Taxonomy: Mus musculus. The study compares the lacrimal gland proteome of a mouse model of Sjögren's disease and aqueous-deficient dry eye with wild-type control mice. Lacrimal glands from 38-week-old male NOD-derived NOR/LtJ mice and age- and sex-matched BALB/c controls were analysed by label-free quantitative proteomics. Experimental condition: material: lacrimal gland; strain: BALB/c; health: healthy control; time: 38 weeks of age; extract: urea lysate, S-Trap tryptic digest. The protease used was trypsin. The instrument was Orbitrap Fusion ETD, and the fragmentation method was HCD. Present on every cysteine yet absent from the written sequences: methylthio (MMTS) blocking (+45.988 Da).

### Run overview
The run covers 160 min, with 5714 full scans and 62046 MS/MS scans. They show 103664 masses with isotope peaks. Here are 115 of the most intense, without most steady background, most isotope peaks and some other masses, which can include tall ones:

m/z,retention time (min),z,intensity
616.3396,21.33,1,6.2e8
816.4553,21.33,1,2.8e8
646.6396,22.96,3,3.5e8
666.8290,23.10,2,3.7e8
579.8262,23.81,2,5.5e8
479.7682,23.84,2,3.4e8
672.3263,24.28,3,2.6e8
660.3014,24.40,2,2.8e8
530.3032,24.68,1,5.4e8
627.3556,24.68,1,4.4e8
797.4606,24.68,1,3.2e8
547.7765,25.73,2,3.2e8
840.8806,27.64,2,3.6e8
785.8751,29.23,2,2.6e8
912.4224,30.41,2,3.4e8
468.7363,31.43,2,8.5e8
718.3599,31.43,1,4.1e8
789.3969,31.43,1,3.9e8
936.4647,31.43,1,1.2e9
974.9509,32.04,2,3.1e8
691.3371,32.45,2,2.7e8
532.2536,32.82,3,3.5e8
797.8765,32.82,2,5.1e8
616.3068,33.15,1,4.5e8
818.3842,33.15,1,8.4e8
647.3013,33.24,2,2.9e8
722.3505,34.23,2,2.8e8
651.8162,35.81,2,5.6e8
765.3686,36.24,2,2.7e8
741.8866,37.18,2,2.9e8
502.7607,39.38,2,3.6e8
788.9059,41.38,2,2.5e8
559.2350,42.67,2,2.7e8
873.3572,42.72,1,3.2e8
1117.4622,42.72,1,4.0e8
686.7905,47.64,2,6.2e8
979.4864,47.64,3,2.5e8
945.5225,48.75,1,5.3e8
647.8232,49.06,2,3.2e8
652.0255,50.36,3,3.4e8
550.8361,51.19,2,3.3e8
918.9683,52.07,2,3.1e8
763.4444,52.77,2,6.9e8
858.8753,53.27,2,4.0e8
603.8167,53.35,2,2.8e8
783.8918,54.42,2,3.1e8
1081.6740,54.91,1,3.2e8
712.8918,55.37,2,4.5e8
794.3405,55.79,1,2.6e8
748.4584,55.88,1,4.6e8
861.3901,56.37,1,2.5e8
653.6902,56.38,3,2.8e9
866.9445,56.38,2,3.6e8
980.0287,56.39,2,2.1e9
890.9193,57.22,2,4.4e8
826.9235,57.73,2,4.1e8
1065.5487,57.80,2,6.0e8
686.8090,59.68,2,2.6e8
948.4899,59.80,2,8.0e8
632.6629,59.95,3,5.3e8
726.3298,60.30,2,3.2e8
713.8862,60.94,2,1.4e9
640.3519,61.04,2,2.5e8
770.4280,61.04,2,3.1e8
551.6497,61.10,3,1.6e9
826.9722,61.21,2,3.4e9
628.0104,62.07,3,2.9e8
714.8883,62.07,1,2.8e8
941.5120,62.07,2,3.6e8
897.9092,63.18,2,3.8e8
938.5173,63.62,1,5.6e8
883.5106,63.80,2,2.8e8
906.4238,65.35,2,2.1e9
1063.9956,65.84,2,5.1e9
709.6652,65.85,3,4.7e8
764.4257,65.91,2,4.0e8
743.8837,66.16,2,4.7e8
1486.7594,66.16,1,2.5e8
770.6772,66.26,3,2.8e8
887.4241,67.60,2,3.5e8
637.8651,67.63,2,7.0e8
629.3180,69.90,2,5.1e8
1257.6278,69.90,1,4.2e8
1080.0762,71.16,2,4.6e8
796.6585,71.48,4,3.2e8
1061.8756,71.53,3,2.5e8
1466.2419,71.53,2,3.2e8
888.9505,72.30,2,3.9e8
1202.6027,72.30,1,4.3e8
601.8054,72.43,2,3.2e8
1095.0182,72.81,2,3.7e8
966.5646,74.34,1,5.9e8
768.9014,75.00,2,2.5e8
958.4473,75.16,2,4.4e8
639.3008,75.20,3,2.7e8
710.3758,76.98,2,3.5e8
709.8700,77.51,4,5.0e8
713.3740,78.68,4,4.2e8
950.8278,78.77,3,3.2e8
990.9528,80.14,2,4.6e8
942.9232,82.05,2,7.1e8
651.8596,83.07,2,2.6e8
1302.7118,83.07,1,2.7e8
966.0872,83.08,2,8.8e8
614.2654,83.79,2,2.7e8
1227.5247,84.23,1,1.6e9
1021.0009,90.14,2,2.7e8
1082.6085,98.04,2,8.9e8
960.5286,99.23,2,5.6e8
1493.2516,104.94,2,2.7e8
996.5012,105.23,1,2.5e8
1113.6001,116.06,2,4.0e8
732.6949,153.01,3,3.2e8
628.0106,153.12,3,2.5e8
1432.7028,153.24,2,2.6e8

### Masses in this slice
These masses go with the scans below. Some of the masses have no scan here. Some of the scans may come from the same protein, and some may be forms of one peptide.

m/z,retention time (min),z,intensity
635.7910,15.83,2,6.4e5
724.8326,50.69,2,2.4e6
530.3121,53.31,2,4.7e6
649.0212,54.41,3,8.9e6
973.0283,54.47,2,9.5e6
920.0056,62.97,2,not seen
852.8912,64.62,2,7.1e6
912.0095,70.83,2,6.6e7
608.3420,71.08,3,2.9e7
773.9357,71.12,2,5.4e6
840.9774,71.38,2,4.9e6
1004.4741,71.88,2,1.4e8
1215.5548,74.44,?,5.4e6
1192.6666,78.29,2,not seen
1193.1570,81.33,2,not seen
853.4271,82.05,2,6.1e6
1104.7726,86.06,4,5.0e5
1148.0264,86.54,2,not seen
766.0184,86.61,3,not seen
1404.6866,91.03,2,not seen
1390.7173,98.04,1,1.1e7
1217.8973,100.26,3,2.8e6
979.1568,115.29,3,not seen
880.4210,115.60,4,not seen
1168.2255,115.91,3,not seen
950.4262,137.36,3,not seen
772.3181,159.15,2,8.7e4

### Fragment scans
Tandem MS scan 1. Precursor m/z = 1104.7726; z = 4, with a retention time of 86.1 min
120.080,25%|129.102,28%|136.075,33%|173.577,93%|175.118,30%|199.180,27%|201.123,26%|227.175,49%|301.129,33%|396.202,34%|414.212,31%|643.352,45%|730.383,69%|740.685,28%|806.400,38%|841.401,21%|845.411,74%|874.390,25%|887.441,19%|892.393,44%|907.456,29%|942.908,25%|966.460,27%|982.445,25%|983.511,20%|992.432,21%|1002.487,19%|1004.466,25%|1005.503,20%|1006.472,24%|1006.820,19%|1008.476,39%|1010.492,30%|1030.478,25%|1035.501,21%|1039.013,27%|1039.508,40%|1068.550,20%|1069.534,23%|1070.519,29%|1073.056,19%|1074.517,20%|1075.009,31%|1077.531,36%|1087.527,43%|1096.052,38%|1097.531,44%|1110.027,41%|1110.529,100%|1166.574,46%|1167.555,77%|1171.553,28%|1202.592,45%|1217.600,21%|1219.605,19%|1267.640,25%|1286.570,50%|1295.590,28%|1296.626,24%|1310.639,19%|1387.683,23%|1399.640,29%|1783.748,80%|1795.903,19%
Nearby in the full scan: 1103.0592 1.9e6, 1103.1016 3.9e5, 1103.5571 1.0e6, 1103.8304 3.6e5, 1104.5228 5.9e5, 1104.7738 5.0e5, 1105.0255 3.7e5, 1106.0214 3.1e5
Candidate: HEAFESDLAAHQDRVEQIAAIAQELNELDYYDSPSVNAR isolated at M+1
ID confidence: favoured, 80%
Source protein: Alpha-actinin-1 (Actn1, Q7TPR4), if the peptide is right
Peak annotations: 120.080 is Imm-F; 136.075 is Imm-Y; 175.118 is y1+; 643.352 is y6+; 730.383 is y7+; 845.411 is y8+; 887.441 is b24+++; 982.445 is b17++; 1008.476 is y9+; 1030.478 is b18-NH3++; 1074.517 is b19++; 1075.009 is b19++ isotope; 1110.027 is b20++; 1110.529 is b20++ isotope; 1166.574 is b21++; 1171.553 is y10+; 1217.600 is y22-H2O++; 1286.570 is y11+; 1399.640 is y12+

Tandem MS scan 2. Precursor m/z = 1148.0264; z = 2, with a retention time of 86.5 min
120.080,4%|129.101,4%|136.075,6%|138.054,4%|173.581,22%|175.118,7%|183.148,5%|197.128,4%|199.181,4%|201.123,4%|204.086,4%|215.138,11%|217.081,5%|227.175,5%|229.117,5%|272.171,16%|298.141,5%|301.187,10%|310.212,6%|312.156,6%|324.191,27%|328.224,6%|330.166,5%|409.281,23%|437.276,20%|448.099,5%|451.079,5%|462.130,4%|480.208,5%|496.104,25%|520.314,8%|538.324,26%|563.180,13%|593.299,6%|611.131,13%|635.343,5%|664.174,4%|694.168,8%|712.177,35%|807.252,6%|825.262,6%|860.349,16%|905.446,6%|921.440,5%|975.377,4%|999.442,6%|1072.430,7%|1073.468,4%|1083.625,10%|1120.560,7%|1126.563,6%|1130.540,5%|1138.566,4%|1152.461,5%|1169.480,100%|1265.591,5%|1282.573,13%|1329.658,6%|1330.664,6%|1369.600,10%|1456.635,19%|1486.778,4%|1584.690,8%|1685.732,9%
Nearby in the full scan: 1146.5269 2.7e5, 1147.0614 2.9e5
Candidate: LDGNPLTQSSLPPDMYECLR
ID confidence: secure, 99%
Source protein: Lumican (Lum, P51885)
Peak annotations: 136.075 is Imm-Y; 175.118 is y1+; 201.123 is a2+; 229.117 is b2+; 480.208 is b5-NH3+; 593.299 is b6-NH3+; 860.349 is y6+; 975.377 is y7+; 1072.430 is y8+; 1126.563 is b11+; 1152.461 is y9-NH3+; 1169.480 is y9+; 1282.573 is y10+; 1369.600 is y11+; 1456.635 is y12+; 1584.690 is y13+; 1685.732 is y14+

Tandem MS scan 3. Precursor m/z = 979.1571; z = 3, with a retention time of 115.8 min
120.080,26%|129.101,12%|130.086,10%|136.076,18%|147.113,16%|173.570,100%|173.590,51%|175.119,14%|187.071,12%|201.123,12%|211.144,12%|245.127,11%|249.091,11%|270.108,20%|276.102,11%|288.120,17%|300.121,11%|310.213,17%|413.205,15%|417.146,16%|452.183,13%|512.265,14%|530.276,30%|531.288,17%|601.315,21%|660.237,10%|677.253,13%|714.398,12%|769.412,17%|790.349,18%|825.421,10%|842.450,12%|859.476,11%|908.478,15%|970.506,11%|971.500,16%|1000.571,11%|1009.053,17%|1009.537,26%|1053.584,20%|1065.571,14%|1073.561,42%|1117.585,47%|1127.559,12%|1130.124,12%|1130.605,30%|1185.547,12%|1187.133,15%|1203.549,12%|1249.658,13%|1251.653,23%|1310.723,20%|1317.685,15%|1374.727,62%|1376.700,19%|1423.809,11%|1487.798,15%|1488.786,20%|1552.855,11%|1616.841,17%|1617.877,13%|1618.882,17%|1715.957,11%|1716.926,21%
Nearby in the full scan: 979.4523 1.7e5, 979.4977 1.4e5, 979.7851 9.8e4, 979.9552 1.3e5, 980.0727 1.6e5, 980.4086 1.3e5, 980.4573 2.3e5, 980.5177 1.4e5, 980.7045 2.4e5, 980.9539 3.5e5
Candidate: ADTM(ox)QNIESTIVELGSIFQQLAHM(ox)VK
ID confidence: secure, 99%
Source protein: Syntaxin-5 (Stx5, Q8K1E0)
Peak annotations: 120.080 is Imm-F; 129.101 is y1-H2O+; 130.086 is y1-NH3+; 147.113 is y1+; 187.071 is b2+; 201.123 is int SI; 249.091 is int TM(ox); 270.108 is b3-H2O+; 276.102 is int M(ox)Q; 288.120 is b3+; 417.146 is b4-H2O+; 512.265 is y4-H2O+; 530.276 is y4+; 601.315 is y5+; 660.237 is b6-NH3+; 677.253 is b6+; 714.398 is y6+; 790.349 is b7+; 825.421 is y7-NH3+; 842.450 is y7+; 970.506 is y8+; 1009.053 is y18++; 1053.584 is y9-CH4SO+; 1073.561 is y19++; 1117.585 is y9+; 1130.124 is y20++; 1187.133 is y21++; 1310.723 is y12-CH4SO+; 1317.685 is y11+; 1374.727 is y12+; 1423.809 is y13-CH4SO+; 1487.798 is y13+; 1552.855 is y14-CH4SO+; 1616.841 is y14+

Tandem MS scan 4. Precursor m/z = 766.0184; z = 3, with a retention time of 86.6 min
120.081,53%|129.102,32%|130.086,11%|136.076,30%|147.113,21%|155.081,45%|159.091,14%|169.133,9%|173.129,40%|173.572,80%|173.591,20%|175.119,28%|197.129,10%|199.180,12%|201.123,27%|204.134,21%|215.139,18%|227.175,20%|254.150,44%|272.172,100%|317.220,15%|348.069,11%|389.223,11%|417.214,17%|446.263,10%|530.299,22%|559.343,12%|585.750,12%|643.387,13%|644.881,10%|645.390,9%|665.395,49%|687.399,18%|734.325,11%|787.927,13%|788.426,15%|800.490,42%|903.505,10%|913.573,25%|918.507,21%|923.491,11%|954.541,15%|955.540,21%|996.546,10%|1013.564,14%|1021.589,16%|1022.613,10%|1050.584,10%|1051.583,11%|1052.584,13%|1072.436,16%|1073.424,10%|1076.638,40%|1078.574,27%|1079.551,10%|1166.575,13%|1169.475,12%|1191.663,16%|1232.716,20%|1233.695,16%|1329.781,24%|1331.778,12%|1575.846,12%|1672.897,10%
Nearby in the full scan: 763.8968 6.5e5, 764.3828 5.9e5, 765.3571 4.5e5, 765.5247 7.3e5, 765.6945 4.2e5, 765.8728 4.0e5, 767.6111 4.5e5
Candidate: LDGNPLTQSSLPPDMYECLR isolated at M+1
ID confidence: uncertain, 55%
Source protein: Lumican (Lum, P51885), if the peptide is right
Peak annotations: 136.076 is Imm-Y; 175.119 is y1+; 201.123 is a2+; 1072.436 is y8+; 1169.475 is y9+

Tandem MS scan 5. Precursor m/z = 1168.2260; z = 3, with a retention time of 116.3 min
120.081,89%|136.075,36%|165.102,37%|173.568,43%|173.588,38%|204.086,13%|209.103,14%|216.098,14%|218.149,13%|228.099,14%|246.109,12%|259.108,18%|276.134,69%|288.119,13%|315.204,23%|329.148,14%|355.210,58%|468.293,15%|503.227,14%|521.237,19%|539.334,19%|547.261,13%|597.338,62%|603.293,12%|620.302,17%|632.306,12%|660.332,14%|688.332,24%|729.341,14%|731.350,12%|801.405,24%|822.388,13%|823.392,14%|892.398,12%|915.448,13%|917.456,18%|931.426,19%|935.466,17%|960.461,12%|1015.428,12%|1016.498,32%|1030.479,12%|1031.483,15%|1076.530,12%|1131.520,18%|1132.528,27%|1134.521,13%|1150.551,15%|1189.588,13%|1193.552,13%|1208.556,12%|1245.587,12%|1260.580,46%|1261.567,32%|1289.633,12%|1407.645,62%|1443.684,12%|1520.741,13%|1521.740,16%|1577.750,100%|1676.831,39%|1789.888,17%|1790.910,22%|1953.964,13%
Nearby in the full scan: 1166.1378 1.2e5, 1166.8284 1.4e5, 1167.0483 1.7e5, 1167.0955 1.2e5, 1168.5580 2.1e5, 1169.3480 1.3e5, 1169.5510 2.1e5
Candidate: FQSSAVMALQEASEAYLVGLFEDTNLCAIHAK
ID confidence: secure, 99%
Source protein: Histone H3.2 (H3c2, P84228)
Peak annotations: 120.081 is Imm-F; 136.075 is Imm-Y; 209.103 is int HA; 216.098 is int QS; 218.149 is y2+; 228.099 is int SSA-H2O; 246.109 is int SSA; 259.108 is b2-NH3+; 276.134 is b2+; 288.119 is int EAS; 329.148 is int QEA; 355.210 is y3+; 468.293 is y4+; 503.227 is b5-H2O+; 521.237 is b5+; 539.334 is y5+; 620.302 is b6+; 688.332 is y6+; 801.405 is y7+; 822.388 is b8+; 915.448 is y8+; 917.456 is b9-H2O+; 935.466 is b9+; 1016.498 is y9+; 1131.520 is y10+; 1245.587 is b12-H2O+; 1260.580 is y11+; 1407.645 is y12+; 1520.741 is y13+; 1521.740 is y13+ isotope; 1577.750 is y14+; 1676.831 is y15+; 1789.888 is y16+

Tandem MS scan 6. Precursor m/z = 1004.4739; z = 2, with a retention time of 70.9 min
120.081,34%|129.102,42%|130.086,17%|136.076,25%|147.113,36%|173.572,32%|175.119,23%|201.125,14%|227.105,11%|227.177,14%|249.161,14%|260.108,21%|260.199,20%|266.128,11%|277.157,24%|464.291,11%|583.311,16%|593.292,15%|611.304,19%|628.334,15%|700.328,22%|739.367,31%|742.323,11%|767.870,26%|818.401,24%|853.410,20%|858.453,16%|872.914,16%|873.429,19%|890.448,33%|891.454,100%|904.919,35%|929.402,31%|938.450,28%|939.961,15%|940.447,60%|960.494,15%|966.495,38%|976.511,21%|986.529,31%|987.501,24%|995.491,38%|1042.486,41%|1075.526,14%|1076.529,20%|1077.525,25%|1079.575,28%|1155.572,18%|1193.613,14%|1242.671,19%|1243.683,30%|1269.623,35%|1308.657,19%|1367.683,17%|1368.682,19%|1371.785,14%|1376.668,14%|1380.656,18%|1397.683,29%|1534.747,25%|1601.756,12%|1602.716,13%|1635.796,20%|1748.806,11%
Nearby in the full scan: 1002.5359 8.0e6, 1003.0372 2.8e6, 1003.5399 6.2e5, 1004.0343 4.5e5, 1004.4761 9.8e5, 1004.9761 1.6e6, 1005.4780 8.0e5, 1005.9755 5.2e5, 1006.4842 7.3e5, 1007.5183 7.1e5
Candidate: GAMITHQNIINDCSGFIK
ID confidence: secure, 99%
Source protein: Long-chain-fatty-acid--CoA ligase 1 (Acsl1, P41216)
Peak annotations: 120.081 is Imm-F; 129.102 is y1-H2O+; 130.086 is y1-NH3+; 147.113 is y1+; 260.108 is b3+; 260.199 is y2+; 464.291 is y4+; 583.311 is a6+; 593.292 is b6-H2O+; 611.304 is b6+; 700.328 is y6+; 739.367 is b7+; 767.870 is y13++; 818.401 is y14++; 853.410 is b8+; 929.402 is y8+; 940.447 is y16++; 966.495 is b9+; 995.491 is precursor-H2O++; 1042.486 is y9+; 1079.575 is b10+; 1155.572 is y10+; 1193.613 is b11+; 1269.623 is y11+; 1308.657 is b12+; 1380.656 is y12-NH3+; 1397.683 is y12+; 1534.747 is y13+; 1635.796 is y14+; 1748.806 is b16+

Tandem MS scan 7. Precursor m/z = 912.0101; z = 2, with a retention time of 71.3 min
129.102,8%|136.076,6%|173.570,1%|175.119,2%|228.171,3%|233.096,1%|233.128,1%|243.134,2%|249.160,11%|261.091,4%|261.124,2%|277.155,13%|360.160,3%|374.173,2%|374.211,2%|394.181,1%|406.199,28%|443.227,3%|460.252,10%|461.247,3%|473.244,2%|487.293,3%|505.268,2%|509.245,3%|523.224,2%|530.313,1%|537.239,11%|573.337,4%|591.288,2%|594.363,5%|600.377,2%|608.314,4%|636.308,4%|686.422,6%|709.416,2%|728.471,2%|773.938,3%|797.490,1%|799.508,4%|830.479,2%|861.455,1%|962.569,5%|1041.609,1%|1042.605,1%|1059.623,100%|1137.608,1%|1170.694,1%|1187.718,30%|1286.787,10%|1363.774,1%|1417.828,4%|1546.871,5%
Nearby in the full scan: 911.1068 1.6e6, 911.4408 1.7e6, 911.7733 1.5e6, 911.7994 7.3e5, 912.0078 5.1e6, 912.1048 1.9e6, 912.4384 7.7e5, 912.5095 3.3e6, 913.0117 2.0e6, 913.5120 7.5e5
Candidate: YLEMVKPYILLPSTR
ID confidence: secure, 99%
Source protein: Secretoglobin, family 2A, member 2 (Scgb2a2, J3KMP9)
Peak annotations: 136.076 is Imm-Y; 175.119 is y1+; 228.171 is int VK; 233.096 is int EM-CO; 233.128 is int PY-CO; 243.134 is int LE; 249.160 is a2+; 261.091 is int EM; 261.124 is int PY; 277.155 is b2+; 360.160 is int EMV; 374.173 is int LEM; 374.211 is int PYI; 406.199 is b3+; 443.227 is y4-NH3+; 460.252 is y4+; 473.244 is int LEMV; 487.293 is int PYIL; 509.245 is a4+; 530.313 is y9++; 537.239 is b4+; 573.337 is y5+; 594.363 is y10++; 600.377 is int PYILL; 608.314 is a5+; 636.308 is b5+; 686.422 is y6+; 709.416 is y12++; 773.938 is y13++; 799.508 is y7+; 830.479 is y14++; 861.455 is b7+; 962.569 is y8+; 1041.609 is y9-H2O+; 1042.605 is y9-NH3+; 1059.623 is y9+; 1137.608 is b9+; 1170.694 is y10-NH3+; 1187.718 is y10+; 1286.787 is y11+; 1363.774 is b11+; 1417.828 is y12+; 1546.871 is y13+

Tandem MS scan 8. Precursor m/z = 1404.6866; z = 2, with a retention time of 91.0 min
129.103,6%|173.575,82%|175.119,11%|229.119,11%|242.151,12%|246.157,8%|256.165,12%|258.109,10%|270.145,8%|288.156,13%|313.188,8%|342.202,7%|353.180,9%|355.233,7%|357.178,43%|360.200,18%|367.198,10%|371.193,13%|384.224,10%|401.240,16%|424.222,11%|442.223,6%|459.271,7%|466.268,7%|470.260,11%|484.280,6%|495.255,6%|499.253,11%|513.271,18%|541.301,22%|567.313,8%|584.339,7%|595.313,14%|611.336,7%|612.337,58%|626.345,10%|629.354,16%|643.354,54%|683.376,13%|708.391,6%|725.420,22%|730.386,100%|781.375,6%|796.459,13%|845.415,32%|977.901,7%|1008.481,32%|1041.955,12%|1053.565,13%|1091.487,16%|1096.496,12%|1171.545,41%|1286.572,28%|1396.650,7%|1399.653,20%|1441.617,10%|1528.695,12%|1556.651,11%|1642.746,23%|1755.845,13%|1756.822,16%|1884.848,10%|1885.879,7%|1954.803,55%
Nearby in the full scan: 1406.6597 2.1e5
Candidate: VEQIAAIAQELNELDYYDSPSVNAR
ID confidence: secure, 99%
Source protein: Alpha-actinin-1 (Actn1, Q7TPR4)
Peak annotations: 175.119 is y1+; 229.119 is b2+; 242.151 is int QI; 246.157 is y2+; 256.165 is int IAA; 258.109 is int EQ; 313.188 is int QIA; 353.180 is int EQI-H2O; 357.178 is b3+; 360.200 is y3+; 371.193 is int EQI; 384.224 is int QIAA; 459.271 is y4+; 470.260 is b4+; 541.301 is b5+; 584.339 is a6+; 595.313 is b6-NH3+; 612.337 is b6+; 643.354 is y6+; 708.391 is b7-NH3+; 725.420 is b7+; 730.386 is y7+; 796.459 is b8+; 845.415 is y8+; 1008.481 is y9+; 1053.565 is b10+; 1171.545 is y10+; 1286.572 is y11+; 1399.653 is y12+; 1528.695 is y13+; 1642.746 is y14+; 1755.845 is y15+; 1884.848 is y16+
Likely interfering peptide: SSILLDVKPWDDETDMAQLETCVR, 2+, precursor 1405.66. Ions: 288.156 is b3+; 401.240 is b4+; 629.354 is b6+; 1096.496 is y9+; 1441.617 is y12+; 1556.651 is y13+; 1954.803 is y16+

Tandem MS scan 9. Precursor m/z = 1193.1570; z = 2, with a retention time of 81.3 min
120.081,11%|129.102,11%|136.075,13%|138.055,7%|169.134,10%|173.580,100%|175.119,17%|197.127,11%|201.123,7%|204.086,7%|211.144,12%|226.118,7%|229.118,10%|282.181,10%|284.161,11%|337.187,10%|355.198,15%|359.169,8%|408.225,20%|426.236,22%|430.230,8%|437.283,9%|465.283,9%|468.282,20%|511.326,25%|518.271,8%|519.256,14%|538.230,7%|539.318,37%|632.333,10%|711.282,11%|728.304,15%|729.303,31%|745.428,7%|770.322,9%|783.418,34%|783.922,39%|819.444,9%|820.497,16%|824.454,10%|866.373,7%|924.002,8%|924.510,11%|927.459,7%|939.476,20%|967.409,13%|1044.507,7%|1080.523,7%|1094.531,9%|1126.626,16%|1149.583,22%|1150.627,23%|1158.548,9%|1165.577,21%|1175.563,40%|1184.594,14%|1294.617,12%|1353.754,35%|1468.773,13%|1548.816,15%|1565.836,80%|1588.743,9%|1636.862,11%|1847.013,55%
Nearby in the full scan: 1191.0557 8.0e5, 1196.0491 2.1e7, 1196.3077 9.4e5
Candidate: APVSALPLAPN(deam)NLGGGPIILGAESR
ID confidence: probable, 95%
Source protein: Syntaxin-5 (Stx5, Q8K1E0)
Peak annotations: 175.119 is y1+; 282.181 is int ALP; 284.161 is int PVS; 337.187 is b4-H2O+; 355.198 is b4+; 408.225 is b5-H2O+; 426.236 is b5+; 468.282 is int PVSAL; 511.326 is a6+; 519.256 is y5+; 539.318 is b6+; 632.333 is y6+; 745.428 is y7+; 783.418 is y16++; 783.922 is y16++ isotope; 820.497 is b9+; 924.002 is y19++; 924.510 is y19++ isotope; 1126.626 is y12+; 1353.754 is y14+; 1468.773 is y15+; 1548.816 is y16-NH3+; 1565.836 is y16+; 1636.862 is y17+; 1847.013 is y19+

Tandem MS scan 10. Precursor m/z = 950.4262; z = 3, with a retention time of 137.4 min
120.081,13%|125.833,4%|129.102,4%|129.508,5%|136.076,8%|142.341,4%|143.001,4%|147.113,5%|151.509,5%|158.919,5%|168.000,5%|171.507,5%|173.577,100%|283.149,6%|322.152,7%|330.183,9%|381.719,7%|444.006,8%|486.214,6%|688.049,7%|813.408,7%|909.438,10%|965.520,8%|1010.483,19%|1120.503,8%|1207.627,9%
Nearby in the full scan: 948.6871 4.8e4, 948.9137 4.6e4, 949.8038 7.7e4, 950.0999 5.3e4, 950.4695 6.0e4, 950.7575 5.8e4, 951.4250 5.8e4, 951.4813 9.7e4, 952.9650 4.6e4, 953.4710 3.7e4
Candidate: no reliable match

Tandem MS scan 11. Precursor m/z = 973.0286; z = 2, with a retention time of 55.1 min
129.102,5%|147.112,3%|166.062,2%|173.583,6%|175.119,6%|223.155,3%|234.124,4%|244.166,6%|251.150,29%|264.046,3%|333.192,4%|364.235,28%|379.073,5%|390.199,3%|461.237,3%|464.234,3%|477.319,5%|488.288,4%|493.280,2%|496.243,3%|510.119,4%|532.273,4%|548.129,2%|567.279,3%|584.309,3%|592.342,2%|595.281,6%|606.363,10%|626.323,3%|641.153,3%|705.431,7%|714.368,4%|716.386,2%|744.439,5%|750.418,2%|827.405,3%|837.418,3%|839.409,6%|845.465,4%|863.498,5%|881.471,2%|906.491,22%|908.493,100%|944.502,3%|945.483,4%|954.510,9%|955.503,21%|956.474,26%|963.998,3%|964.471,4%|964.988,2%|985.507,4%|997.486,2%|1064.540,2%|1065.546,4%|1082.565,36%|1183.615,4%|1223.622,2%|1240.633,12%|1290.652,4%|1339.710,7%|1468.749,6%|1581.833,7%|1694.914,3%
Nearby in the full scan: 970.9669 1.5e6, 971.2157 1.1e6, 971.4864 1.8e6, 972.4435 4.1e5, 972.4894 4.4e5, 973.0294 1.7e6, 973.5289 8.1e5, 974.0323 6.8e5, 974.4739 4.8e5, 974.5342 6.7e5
Candidate: LHIIEVGTPPTGNQPFPK
ID confidence: secure, 99%
Source protein: Clathrin heavy chain 1 (Cltc, Q68FD5)
Peak annotations: 129.102 is y1-H2O+; 147.112 is y1+; 223.155 is a2+; 244.166 is y2+; 251.150 is b2+; 364.235 is b3+; 477.319 is b4+; 488.288 is y4+; 493.280 is int HIIE; 595.281 is int PPTGNQ; 606.363 is b5+; 705.431 is b6+; 744.439 is b7-H2O+; 863.498 is b8+; 985.507 is y9+; 1065.546 is y10-NH3+; 1082.565 is y10+; 1183.615 is y11+; 1240.633 is y12+; 1339.710 is y13+; 1468.749 is y14+; 1581.833 is y15+; 1694.914 is y16+

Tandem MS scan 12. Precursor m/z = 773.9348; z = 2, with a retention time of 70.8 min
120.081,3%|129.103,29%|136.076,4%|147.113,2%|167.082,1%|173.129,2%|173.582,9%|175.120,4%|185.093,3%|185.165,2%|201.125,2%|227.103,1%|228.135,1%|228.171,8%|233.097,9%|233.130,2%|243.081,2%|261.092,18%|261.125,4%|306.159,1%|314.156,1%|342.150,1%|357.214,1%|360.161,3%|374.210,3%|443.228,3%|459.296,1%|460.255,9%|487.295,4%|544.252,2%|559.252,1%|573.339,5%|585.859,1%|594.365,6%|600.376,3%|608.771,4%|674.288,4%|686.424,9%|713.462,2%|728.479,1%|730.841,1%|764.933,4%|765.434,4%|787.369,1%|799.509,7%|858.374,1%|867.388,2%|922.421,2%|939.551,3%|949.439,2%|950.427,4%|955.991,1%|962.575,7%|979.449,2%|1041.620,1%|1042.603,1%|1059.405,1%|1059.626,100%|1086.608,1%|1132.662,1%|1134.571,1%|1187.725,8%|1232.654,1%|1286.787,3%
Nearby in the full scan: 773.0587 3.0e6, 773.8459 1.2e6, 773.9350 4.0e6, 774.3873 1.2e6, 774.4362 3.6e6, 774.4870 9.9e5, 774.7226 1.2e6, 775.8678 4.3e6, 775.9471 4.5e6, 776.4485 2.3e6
Relative to scan 7, the neutral mass is about 276.15 Da lighter. Recurring here: that scan's y5+, y6+, y7+, y8+, y9+, y10+, y10++ and y11+. Shifted by that mass: that scan's b4+ to 261.092 (b2+ here), b5+ to 360.161 (b3+ here).
Candidate: EMVKPYILLPSTR
ID confidence: secure, 99%
Source protein: Secretoglobin, family 2A, member 2 (Scgb2a2, J3KMP9)
Peak annotations: 136.076 is Imm-Y; 167.082 is int PS-H2O; 175.120 is y1+; 185.093 is int PS; 228.171 is int VK; 233.097 is a2+; 233.130 is int PY-CO; 243.081 is b2-H2O+; 261.092 is b2+; 261.125 is int PY; 342.150 is b3-H2O+; 360.161 is b3+; 374.210 is int PYI; 443.228 is y4-NH3+; 460.255 is y4+; 487.295 is int PYIL; 573.339 is y5+; 594.365 is y10++; 600.376 is int PYILL; 686.424 is y6+; 764.933 is precursor-H2O++; 765.434 is precursor-NH3++; 799.509 is y7+; 962.575 is y8+; 1041.620 is y9-H2O+; 1042.603 is y9-NH3+; 1059.626 is y9+; 1187.725 is y10+; 1286.787 is y11+

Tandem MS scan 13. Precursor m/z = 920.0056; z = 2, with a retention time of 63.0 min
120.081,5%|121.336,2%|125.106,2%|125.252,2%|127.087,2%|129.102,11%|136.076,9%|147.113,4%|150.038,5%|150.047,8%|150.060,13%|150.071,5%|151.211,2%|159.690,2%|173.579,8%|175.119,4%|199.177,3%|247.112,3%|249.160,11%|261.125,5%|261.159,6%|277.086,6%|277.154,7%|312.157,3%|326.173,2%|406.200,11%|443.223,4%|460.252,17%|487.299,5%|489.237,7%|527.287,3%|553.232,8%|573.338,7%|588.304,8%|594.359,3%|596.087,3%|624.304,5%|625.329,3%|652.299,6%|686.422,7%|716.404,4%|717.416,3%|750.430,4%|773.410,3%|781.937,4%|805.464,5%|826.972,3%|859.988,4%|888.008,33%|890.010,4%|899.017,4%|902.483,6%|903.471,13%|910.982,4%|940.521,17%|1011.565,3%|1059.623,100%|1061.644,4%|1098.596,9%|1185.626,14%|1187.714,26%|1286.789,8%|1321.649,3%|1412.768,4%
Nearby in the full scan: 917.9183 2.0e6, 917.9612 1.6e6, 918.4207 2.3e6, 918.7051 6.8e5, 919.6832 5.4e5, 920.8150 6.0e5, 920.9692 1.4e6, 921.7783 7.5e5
Compared with scan 7, the neutral mass is about 15.99 Da heavier. The peaks in common include that scan's y1+, y4+, y5+, y6+, y9+, y10+, y10++ and y11+. Shifted by that mass, divided by the ion's charge: that scan's b4+ to 553.232, b5+ to 652.299, y12++ to 717.416, y13++ to 781.937.
Candidate: YLEM(ox)VKPYILLPSTR
ID confidence: secure, 99%
Source protein: Secretoglobin, family 2A, member 2 (Scgb2a2, J3KMP9)
Peak annotations: 136.076 is Imm-Y; 175.119 is y1+; 247.112 is int M(ox)V; 249.160 is a2+; 261.125 is int PY; 277.086 is int EM(ox); 277.154 is b2+; 406.200 is b3+; 443.223 is y4-NH3+; 460.252 is y4+; 489.237 is b4-CH4SO+; 553.232 is b4+; 573.338 is y5+; 588.304 is b5-CH4SO+; 594.359 is y10++; 624.304 is a5+; 625.329 is b10-NH3++; 652.299 is b5+; 686.422 is y6+; 717.416 is y12++; 773.410 is b13-H2O++; 781.937 is y13++; 888.008 is precursor-CH4SO++; 1059.623 is y9+; 1187.714 is y10+; 1286.789 is y11+
Likely interfering peptide: IDAENLSSAPQLDQALR, 2+, precursor 920.97. Ions: 487.299 is y4+; 940.521 is y8+; 1011.565 is y9+; 1098.596 is y10+; 1185.626 is y11+

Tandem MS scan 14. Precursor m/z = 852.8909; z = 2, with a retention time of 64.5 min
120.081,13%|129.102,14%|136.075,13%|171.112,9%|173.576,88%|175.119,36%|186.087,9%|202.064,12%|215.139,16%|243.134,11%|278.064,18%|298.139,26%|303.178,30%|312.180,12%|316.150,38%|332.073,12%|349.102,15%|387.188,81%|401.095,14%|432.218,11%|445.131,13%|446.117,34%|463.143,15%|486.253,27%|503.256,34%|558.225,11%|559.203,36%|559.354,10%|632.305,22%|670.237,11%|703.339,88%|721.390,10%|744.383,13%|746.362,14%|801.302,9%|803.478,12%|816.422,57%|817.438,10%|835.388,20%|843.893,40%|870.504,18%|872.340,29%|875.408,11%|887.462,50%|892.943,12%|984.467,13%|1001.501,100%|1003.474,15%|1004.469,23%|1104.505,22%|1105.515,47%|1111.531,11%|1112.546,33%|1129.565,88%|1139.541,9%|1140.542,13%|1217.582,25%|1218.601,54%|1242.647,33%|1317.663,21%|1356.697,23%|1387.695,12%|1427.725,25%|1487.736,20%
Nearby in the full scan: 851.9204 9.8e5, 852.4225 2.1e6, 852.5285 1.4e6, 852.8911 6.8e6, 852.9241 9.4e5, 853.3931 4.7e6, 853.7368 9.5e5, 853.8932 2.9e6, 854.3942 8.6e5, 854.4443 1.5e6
Candidate: QCANLQNAIAEAEQR
ID confidence: secure, 99%
Source protein: Keratin, type II cytoskeletal 5 (Krt5, Q922U2) (or a close relative), a common contaminant
Peak annotations: 175.119 is y1+; 186.087 is int AN; 278.064 is b2+; 303.178 is y2+; 332.073 is b3-NH3+; 349.102 is b3+; 432.218 is y3+; 445.131 is b4-H2O+; 446.117 is b4-NH3+; 463.143 is b4+; 503.256 is y4+; 558.225 is b5-H2O+; 559.203 is b5-NH3+; 632.305 is y5+; 703.339 is y6+; 801.302 is b7-NH3+; 816.422 is y7+; 843.893 is precursor-H2O++; 872.340 is b8-NH3+; 887.462 is y8+; 984.467 is y9-NH3+; 1001.501 is y9+; 1112.546 is y10-NH3+; 1129.565 is y10+; 1242.647 is y11+; 1356.697 is y12+; 1427.725 is y13+

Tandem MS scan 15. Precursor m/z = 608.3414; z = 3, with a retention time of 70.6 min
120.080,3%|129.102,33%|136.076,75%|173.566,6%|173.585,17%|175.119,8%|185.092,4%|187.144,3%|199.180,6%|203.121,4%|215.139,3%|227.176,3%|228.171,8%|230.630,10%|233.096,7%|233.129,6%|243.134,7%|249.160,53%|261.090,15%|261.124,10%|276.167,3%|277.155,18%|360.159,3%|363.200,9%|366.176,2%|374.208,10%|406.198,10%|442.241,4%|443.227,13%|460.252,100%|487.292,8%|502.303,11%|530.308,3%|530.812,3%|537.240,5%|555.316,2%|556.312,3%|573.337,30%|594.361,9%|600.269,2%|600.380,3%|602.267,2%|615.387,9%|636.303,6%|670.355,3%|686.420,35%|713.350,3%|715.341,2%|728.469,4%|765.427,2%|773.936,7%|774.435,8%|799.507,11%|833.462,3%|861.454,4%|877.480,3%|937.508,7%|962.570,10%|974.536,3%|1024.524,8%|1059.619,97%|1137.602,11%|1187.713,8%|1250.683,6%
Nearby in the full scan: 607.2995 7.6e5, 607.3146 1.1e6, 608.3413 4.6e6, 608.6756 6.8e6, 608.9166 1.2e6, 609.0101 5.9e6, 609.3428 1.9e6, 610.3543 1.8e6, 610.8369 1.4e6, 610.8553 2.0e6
The same neutral mass as scan 7, at another charge. The peaks in common include that scan's y6+, y7+, y8+, y9+, y9++, y10+, y10++ and y13++.
Candidate: YLEMVKPYILLPSTR
ID confidence: secure, 99%
Source protein: Secretoglobin, family 2A, member 2 (Scgb2a2, J3KMP9)
Peak annotations: 136.076 is Imm-Y; 175.119 is y1+; 185.092 is int PS; 199.180 is int IL-CO; 215.139 is int LE-CO; 227.176 is int IL; 228.171 is int VK; 230.630 is y4++; 233.096 is int EM-CO; 233.129 is int PY-CO; 243.134 is int LE; 249.160 is a2+; 261.090 is int EM; 261.124 is int PY; 276.167 is y2+; 277.155 is b2+; 360.159 is int EMV; 363.200 is y3+; 374.208 is int PYI; 406.198 is b3+; 442.241 is y4-H2O+; 443.227 is y4-NH3+; 460.252 is y4+; 487.292 is int PYIL; 502.303 is int KPYI; 530.308 is y9++; 530.812 is y9++ isotope; 537.240 is b4+; 556.312 is y5-NH3+; 573.337 is y5+; 594.361 is y10++; 600.380 is int PYILL; 636.303 is b5+; 686.420 is y6+; 765.427 is b13-H2O++; 773.936 is y13++; 774.435 is b13++; 799.507 is y7+; 833.462 is a7+; 861.454 is b7+; 962.570 is y8+; 1024.524 is b8+; 1059.619 is y9+; 1137.602 is b9+; 1187.713 is y10+; 1250.683 is b10+

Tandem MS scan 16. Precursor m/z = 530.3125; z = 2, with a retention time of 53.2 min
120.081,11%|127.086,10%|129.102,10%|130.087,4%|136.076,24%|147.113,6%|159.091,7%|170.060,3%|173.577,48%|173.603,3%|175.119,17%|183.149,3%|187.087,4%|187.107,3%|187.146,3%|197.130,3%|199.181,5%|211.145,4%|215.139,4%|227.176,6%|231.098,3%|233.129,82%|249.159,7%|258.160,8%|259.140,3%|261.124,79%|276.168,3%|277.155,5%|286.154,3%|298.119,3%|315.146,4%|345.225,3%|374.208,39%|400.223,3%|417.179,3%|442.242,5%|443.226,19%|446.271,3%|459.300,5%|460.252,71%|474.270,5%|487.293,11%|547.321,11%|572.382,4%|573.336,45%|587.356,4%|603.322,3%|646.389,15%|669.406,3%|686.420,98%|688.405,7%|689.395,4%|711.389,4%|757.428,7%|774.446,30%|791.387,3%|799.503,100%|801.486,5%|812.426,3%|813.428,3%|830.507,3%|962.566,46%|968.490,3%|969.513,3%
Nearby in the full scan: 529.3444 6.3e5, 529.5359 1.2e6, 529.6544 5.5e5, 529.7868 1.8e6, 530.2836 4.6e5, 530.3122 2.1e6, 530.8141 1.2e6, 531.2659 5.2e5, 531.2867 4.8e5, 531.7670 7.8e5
Relative to scan 12, this peptide measures about 487.24 Da lighter. Shared peaks include that scan's y1+, y4+, y5+, y6+, y7+ and y8+.
Candidate: PYILLPSTR
ID confidence: secure, 99%
Source protein: Secretoglobin, family 2A, member 2 (Scgb2a2, J3KMP9)
Peak annotations: 136.076 is Imm-Y; 175.119 is y1+; 183.149 is int LP-CO; 199.181 is int IL-CO; 211.145 is int LP; 227.176 is int IL; 233.129 is a2+; 249.159 is int YI-CO; 259.140 is y2-NH3+; 261.124 is b2+; 276.168 is y2+; 277.155 is int YI; 374.208 is b3+; 442.242 is y4-H2O+; 443.226 is y4-NH3+; 459.300 is a4+; 460.252 is y4+; 487.293 is b4+; 573.336 is y5+; 686.420 is y6+; 799.503 is y7+; 962.566 is y8+

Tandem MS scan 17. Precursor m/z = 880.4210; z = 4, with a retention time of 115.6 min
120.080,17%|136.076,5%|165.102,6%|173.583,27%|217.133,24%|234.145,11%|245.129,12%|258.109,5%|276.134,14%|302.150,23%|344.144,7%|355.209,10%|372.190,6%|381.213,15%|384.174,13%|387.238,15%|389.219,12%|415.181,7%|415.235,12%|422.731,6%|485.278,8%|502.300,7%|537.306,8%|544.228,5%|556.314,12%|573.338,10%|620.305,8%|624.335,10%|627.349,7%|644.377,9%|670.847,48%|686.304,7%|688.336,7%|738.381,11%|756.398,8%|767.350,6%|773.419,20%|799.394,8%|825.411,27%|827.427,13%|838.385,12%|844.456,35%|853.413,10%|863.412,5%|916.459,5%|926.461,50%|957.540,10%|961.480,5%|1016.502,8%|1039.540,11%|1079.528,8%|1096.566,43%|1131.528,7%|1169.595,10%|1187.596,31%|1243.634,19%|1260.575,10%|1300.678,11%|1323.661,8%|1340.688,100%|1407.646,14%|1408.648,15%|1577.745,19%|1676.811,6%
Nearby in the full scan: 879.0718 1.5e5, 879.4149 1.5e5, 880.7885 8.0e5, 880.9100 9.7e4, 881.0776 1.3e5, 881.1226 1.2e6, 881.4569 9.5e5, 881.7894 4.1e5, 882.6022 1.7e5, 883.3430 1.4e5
Against scan 5, this peptide measures about 16.00 Da heavier. Recurring here: scan 5's y3+, y6+, y9+, y10+, y11+, y12+, y14+ and y15+. Shifted by that mass: scan 5's b8+ to 838.385.
Candidate: FQSSAVM(ox)ALQEASEAYLVGLFEDTNLCAIHAK
ID confidence: probable, 90%
Source protein: Histone H3.2 (H3c2, P84228)
Peak annotations: 120.080 is Imm-F; 136.076 is Imm-Y; 276.134 is b2+; 355.209 is y3+; 620.305 is b6+; 688.336 is y6+; 767.350 is b7+; 838.385 is b8+; 1016.502 is y9+; 1079.528 is b10+; 1131.528 is y10+; 1260.575 is y11+; 1407.646 is y12+; 1408.648 is y12+ isotope; 1577.745 is y14+; 1676.811 is y15+
Likely interfering peptide: QFLLAAEAIDDIPFGITSNSGVFSK, 3+, precursor 880.79. Ions: 234.145 is y2+; 381.213 is y3+; 389.219 is b3+; 502.300 is b4+; 537.306 is y5+; 573.338 is b5+; 624.335 is y6+; 644.377 is b6+; 738.381 is y7+; 773.419 is b7+; 825.411 is y8+; 844.456 is b8+; 926.461 is y9+; 957.540 is b9+; 1039.540 is y10+; 1096.566 is y11+; 1187.596 is b11+; 1243.634 is y12+; 1300.678 is b12+; 1340.688 is y13+

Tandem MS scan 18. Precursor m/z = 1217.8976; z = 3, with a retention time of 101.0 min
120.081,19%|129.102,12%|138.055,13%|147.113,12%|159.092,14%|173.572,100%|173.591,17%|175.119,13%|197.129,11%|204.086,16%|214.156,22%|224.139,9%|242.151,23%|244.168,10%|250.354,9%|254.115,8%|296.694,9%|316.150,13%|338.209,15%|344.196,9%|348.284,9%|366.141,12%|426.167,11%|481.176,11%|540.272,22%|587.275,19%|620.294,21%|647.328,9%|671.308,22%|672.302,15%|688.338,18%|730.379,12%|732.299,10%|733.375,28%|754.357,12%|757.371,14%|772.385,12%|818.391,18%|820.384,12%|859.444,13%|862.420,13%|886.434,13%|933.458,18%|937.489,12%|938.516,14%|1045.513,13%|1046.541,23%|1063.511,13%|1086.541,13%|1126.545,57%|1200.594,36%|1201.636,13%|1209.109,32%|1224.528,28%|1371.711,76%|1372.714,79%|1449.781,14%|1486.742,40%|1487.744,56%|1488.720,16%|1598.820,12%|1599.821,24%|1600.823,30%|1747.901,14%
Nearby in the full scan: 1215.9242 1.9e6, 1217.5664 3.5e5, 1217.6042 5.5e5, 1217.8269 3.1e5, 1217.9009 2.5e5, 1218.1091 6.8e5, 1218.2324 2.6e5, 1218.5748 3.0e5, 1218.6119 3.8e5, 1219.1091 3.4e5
Candidate: no peptide assigned
Part of the spectrum fits: QILSDMFIDPDLLAELSEEQK, 2+, precursor 1217.60. Ions: 147.113 is y1+; 242.151 is b2+; 688.338 is b6+; 733.375 is y6+; 862.420 is y7+; 933.458 is y8+; 1046.541 is y9+; 1063.511 is b9+; 1599.821 is y14+

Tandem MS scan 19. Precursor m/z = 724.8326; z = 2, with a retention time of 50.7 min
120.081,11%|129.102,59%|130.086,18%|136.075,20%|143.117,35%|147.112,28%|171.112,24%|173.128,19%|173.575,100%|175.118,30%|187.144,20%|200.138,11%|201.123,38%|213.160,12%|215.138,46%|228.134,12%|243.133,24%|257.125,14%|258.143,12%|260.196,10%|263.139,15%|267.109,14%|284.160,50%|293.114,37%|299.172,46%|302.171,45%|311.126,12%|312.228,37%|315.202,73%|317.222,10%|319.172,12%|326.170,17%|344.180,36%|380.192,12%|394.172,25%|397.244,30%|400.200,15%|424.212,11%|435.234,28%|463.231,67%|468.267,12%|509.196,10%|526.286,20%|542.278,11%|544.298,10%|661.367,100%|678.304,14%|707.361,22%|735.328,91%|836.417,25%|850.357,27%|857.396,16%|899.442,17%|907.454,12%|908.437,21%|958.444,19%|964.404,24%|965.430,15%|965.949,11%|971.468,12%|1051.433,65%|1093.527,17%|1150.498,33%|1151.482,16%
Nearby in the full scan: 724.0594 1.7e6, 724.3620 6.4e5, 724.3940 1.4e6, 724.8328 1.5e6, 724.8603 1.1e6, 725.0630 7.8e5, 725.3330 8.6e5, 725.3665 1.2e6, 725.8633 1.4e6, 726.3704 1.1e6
Candidate: GIQVSNN(deam)GPCLGSR
ID confidence: secure, 99%
Source protein: Long-chain-fatty-acid--CoA ligase 1 (Acsl1, P41216)
Peak annotations: 143.117 is a2+; 171.112 is b2+; 175.118 is y1+; 258.143 is int LGS; 299.172 is b3+; 319.172 is y3+; 678.304 is y6+; 735.328 is y7+; 850.357 is y8+; 964.404 is y9+; 1051.433 is y10+; 1150.498 is y11+

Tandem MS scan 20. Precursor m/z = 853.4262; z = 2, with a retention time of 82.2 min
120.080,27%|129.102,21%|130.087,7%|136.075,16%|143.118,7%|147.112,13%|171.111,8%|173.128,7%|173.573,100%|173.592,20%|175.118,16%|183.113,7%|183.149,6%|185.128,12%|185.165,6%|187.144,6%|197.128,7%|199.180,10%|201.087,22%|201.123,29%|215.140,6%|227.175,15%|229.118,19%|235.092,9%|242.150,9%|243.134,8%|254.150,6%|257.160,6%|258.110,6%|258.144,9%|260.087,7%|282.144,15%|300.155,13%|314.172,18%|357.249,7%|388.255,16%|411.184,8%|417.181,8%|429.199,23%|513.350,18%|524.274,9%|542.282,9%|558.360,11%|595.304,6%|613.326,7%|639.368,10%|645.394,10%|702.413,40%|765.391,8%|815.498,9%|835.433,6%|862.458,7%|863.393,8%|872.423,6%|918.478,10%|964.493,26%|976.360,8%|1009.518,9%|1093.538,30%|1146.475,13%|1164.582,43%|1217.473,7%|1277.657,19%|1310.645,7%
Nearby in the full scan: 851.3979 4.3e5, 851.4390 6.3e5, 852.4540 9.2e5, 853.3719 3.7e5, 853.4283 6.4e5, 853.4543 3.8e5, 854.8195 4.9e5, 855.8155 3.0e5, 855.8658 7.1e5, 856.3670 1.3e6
Candidate: EVAELAECIGSGLIQK
ID confidence: secure, 99%
Source protein: Long-chain-fatty-acid--CoA ligase 1 (Acsl1, P41216)
Peak annotations: 129.102 is y1-H2O+; 130.087 is y1-NH3+; 143.118 is int VA-CO; 147.112 is y1+; 171.111 is int VA; 185.128 is int LA; 199.180 is int LI-CO; 201.087 is int AE; 201.123 is a2+; 215.140 is int EL-CO; 227.175 is int LI; 229.118 is b2+; 242.150 is int IQ; 243.134 is int EL; 257.160 is y2-H2O+; 258.144 is y2-NH3+; 282.144 is b3-H2O+; 300.155 is b3+; 314.172 is int AEL; 388.255 is y3+; 411.184 is b4-H2O+; 429.199 is b4+; 524.274 is b5-H2O+; 542.282 is b5+; 558.360 is y5+; 595.304 is b6-H2O+; 645.394 is y6+; 702.413 is y7+; 815.498 is y8+; 964.493 is y9+; 1093.538 is y10+; 1164.582 is y11+; 1277.657 is y12+

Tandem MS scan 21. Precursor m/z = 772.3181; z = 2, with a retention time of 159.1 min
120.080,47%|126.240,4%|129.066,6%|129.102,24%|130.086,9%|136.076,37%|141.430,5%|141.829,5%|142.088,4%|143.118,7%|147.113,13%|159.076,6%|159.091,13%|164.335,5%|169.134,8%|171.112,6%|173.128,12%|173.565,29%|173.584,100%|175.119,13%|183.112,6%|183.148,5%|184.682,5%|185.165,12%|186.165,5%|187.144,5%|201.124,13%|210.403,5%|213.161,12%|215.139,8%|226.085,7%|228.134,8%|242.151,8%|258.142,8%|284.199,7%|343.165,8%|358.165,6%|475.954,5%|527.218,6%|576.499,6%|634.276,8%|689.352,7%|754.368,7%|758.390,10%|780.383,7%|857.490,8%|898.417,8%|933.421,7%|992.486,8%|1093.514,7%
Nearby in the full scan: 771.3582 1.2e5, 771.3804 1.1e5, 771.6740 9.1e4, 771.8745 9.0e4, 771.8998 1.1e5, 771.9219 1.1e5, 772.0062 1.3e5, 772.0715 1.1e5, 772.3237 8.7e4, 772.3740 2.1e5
Candidate: none found

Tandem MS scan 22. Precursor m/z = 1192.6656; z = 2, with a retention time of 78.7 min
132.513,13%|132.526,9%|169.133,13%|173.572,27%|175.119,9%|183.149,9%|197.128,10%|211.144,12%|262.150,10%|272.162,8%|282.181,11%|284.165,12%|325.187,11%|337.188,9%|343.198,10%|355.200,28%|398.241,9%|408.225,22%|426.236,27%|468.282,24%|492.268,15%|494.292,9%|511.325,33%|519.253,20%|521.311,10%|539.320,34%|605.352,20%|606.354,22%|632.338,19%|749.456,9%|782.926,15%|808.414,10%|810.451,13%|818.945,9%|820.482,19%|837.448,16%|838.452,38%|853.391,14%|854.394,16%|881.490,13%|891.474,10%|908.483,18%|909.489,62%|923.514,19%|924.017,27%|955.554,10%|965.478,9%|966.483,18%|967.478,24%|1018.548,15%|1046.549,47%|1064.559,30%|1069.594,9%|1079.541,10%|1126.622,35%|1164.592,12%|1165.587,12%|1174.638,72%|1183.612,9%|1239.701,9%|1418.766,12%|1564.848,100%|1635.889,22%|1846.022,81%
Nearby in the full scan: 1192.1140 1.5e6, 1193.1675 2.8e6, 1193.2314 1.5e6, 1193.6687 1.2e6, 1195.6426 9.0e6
Against scan 9, this peptide measures about 0.98 Da lighter. The peaks in common include scan 9's b4+, b5+, b6+, y1+, y5+, y6+ and y12+. Shifted by that mass, divided by the ion's charge: scan 9's y16+ to 1564.848, y16++ to 782.926, y17+ to 1635.889, y19+ to 1846.022, y19++ to 923.514.
Candidate: APVSALPLAPNNLGGGPIILGAESR
ID confidence: secure, 99%
Source protein: Syntaxin-5 (Stx5, Q8K1E0)
Peak annotations: 175.119 is y1+; 262.150 is y2+; 272.162 is int SAL; 282.181 is int ALP; 325.187 is int GGPI; 337.188 is b4-H2O+; 355.200 is b4+; 398.241 is a5+; 408.225 is b5-H2O+; 426.236 is b5+; 468.282 is int PVSAL; 511.325 is a6+; 519.253 is y5+; 521.311 is b6-H2O+; 539.320 is b6+; 632.338 is y6+; 749.456 is b8+; 782.926 is y16++; 923.514 is y19++; 924.017 is y19++ isotope; 955.554 is y9+; 1069.594 is y11+; 1126.622 is y12+; 1239.701 is y13+; 1564.848 is y16+; 1635.889 is y17+; 1846.022 is y19+

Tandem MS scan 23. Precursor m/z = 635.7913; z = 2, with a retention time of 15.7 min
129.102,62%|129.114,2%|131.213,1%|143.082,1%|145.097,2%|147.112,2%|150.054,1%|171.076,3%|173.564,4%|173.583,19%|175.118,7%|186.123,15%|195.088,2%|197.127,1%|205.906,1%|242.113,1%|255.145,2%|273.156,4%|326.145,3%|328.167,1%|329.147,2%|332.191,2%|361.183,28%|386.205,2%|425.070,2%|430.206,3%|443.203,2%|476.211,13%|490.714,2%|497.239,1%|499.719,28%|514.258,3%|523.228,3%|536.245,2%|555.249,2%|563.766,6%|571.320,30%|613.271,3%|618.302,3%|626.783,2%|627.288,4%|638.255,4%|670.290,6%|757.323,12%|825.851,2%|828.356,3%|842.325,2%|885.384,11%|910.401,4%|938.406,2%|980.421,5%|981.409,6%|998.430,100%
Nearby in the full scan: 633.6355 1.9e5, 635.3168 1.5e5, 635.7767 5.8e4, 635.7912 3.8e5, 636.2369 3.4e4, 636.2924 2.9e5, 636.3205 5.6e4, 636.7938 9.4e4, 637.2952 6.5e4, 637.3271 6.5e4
Candidate: unidentified

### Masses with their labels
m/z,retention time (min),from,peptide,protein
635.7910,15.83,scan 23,unassigned,-
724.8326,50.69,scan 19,GIQVSNN(deam)GPCLGSR,Acsl1
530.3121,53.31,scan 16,PYILLPSTR,Scgb2a2
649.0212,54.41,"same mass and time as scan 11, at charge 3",LHIIEVGTPPTGNQPFPK,Cltc
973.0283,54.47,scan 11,LHIIEVGTPPTGNQPFPK,Cltc
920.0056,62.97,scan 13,YLEM(ox)VKPYILLPSTR,Scgb2a2
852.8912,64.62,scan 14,QCANLQNAIAEAEQR,"Krt5 (or a close relative), a contaminant"
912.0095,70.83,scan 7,YLEMVKPYILLPSTR,Scgb2a2
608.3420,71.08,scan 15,YLEMVKPYILLPSTR,Scgb2a2
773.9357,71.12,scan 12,EMVKPYILLPSTR,Scgb2a2
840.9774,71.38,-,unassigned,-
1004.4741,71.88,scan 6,GAMITHQNIINDCSGFIK,Acsl1
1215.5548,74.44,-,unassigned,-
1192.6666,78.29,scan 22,APVSALPLAPNNLGGGPIILGAESR,Stx5
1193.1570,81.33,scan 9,APVSALPLAPN(deam)NLGGGPIILGAESR,Stx5
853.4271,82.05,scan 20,EVAELAECIGSGLIQK,Acsl1
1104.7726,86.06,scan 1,HEAFESDLAAHQDRVEQIAAIAQELNELDYYDSPSVNAR isolated at M+1 (uncertain),"Actn1, if the peptide is right"
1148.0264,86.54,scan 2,LDGNPLTQSSLPPDMYECLR,Lum
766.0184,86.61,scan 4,LDGNPLTQSSLPPDMYECLR isolated at M+1 (uncertain),"Lum, if the peptide is right"
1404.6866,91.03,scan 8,VEQIAAIAQELNELDYYDSPSVNAR,Actn1
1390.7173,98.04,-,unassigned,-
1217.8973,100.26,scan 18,unassigned,-
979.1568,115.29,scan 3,ADTM(ox)QNIESTIVELGSIFQQLAHM(ox)VK,Stx5
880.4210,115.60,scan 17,FQSSAVM(ox)ALQEASEAYLVGLFEDTNLCAIHAK,H3c2
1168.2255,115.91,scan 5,FQSSAVMALQEASEAYLVGLFEDTNLCAIHAK,H3c2
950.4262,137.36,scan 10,unassigned,-
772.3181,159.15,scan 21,unassigned,-

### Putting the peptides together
- Scans 3, 9 and 22: 2 peptides of Syntaxin-5 (Stx5, Q8K1E0). These scans cover residues 214-238 and 270-295 of its 355 residues.
- Scans 6, 19 and 20: 3 peptides of Long-chain-fatty-acid--CoA ligase 1 (Acsl1, P41216). These scans cover residues 100-113, 126-141 and 286-303 of its 699 residues.
- Scans 7, 12, 13, 15 and 16: 3 peptides of Secretoglobin, family 2A, member 2 (Scgb2a2, J3KMP9). These scans cover residues 44-58 of its 96 residues.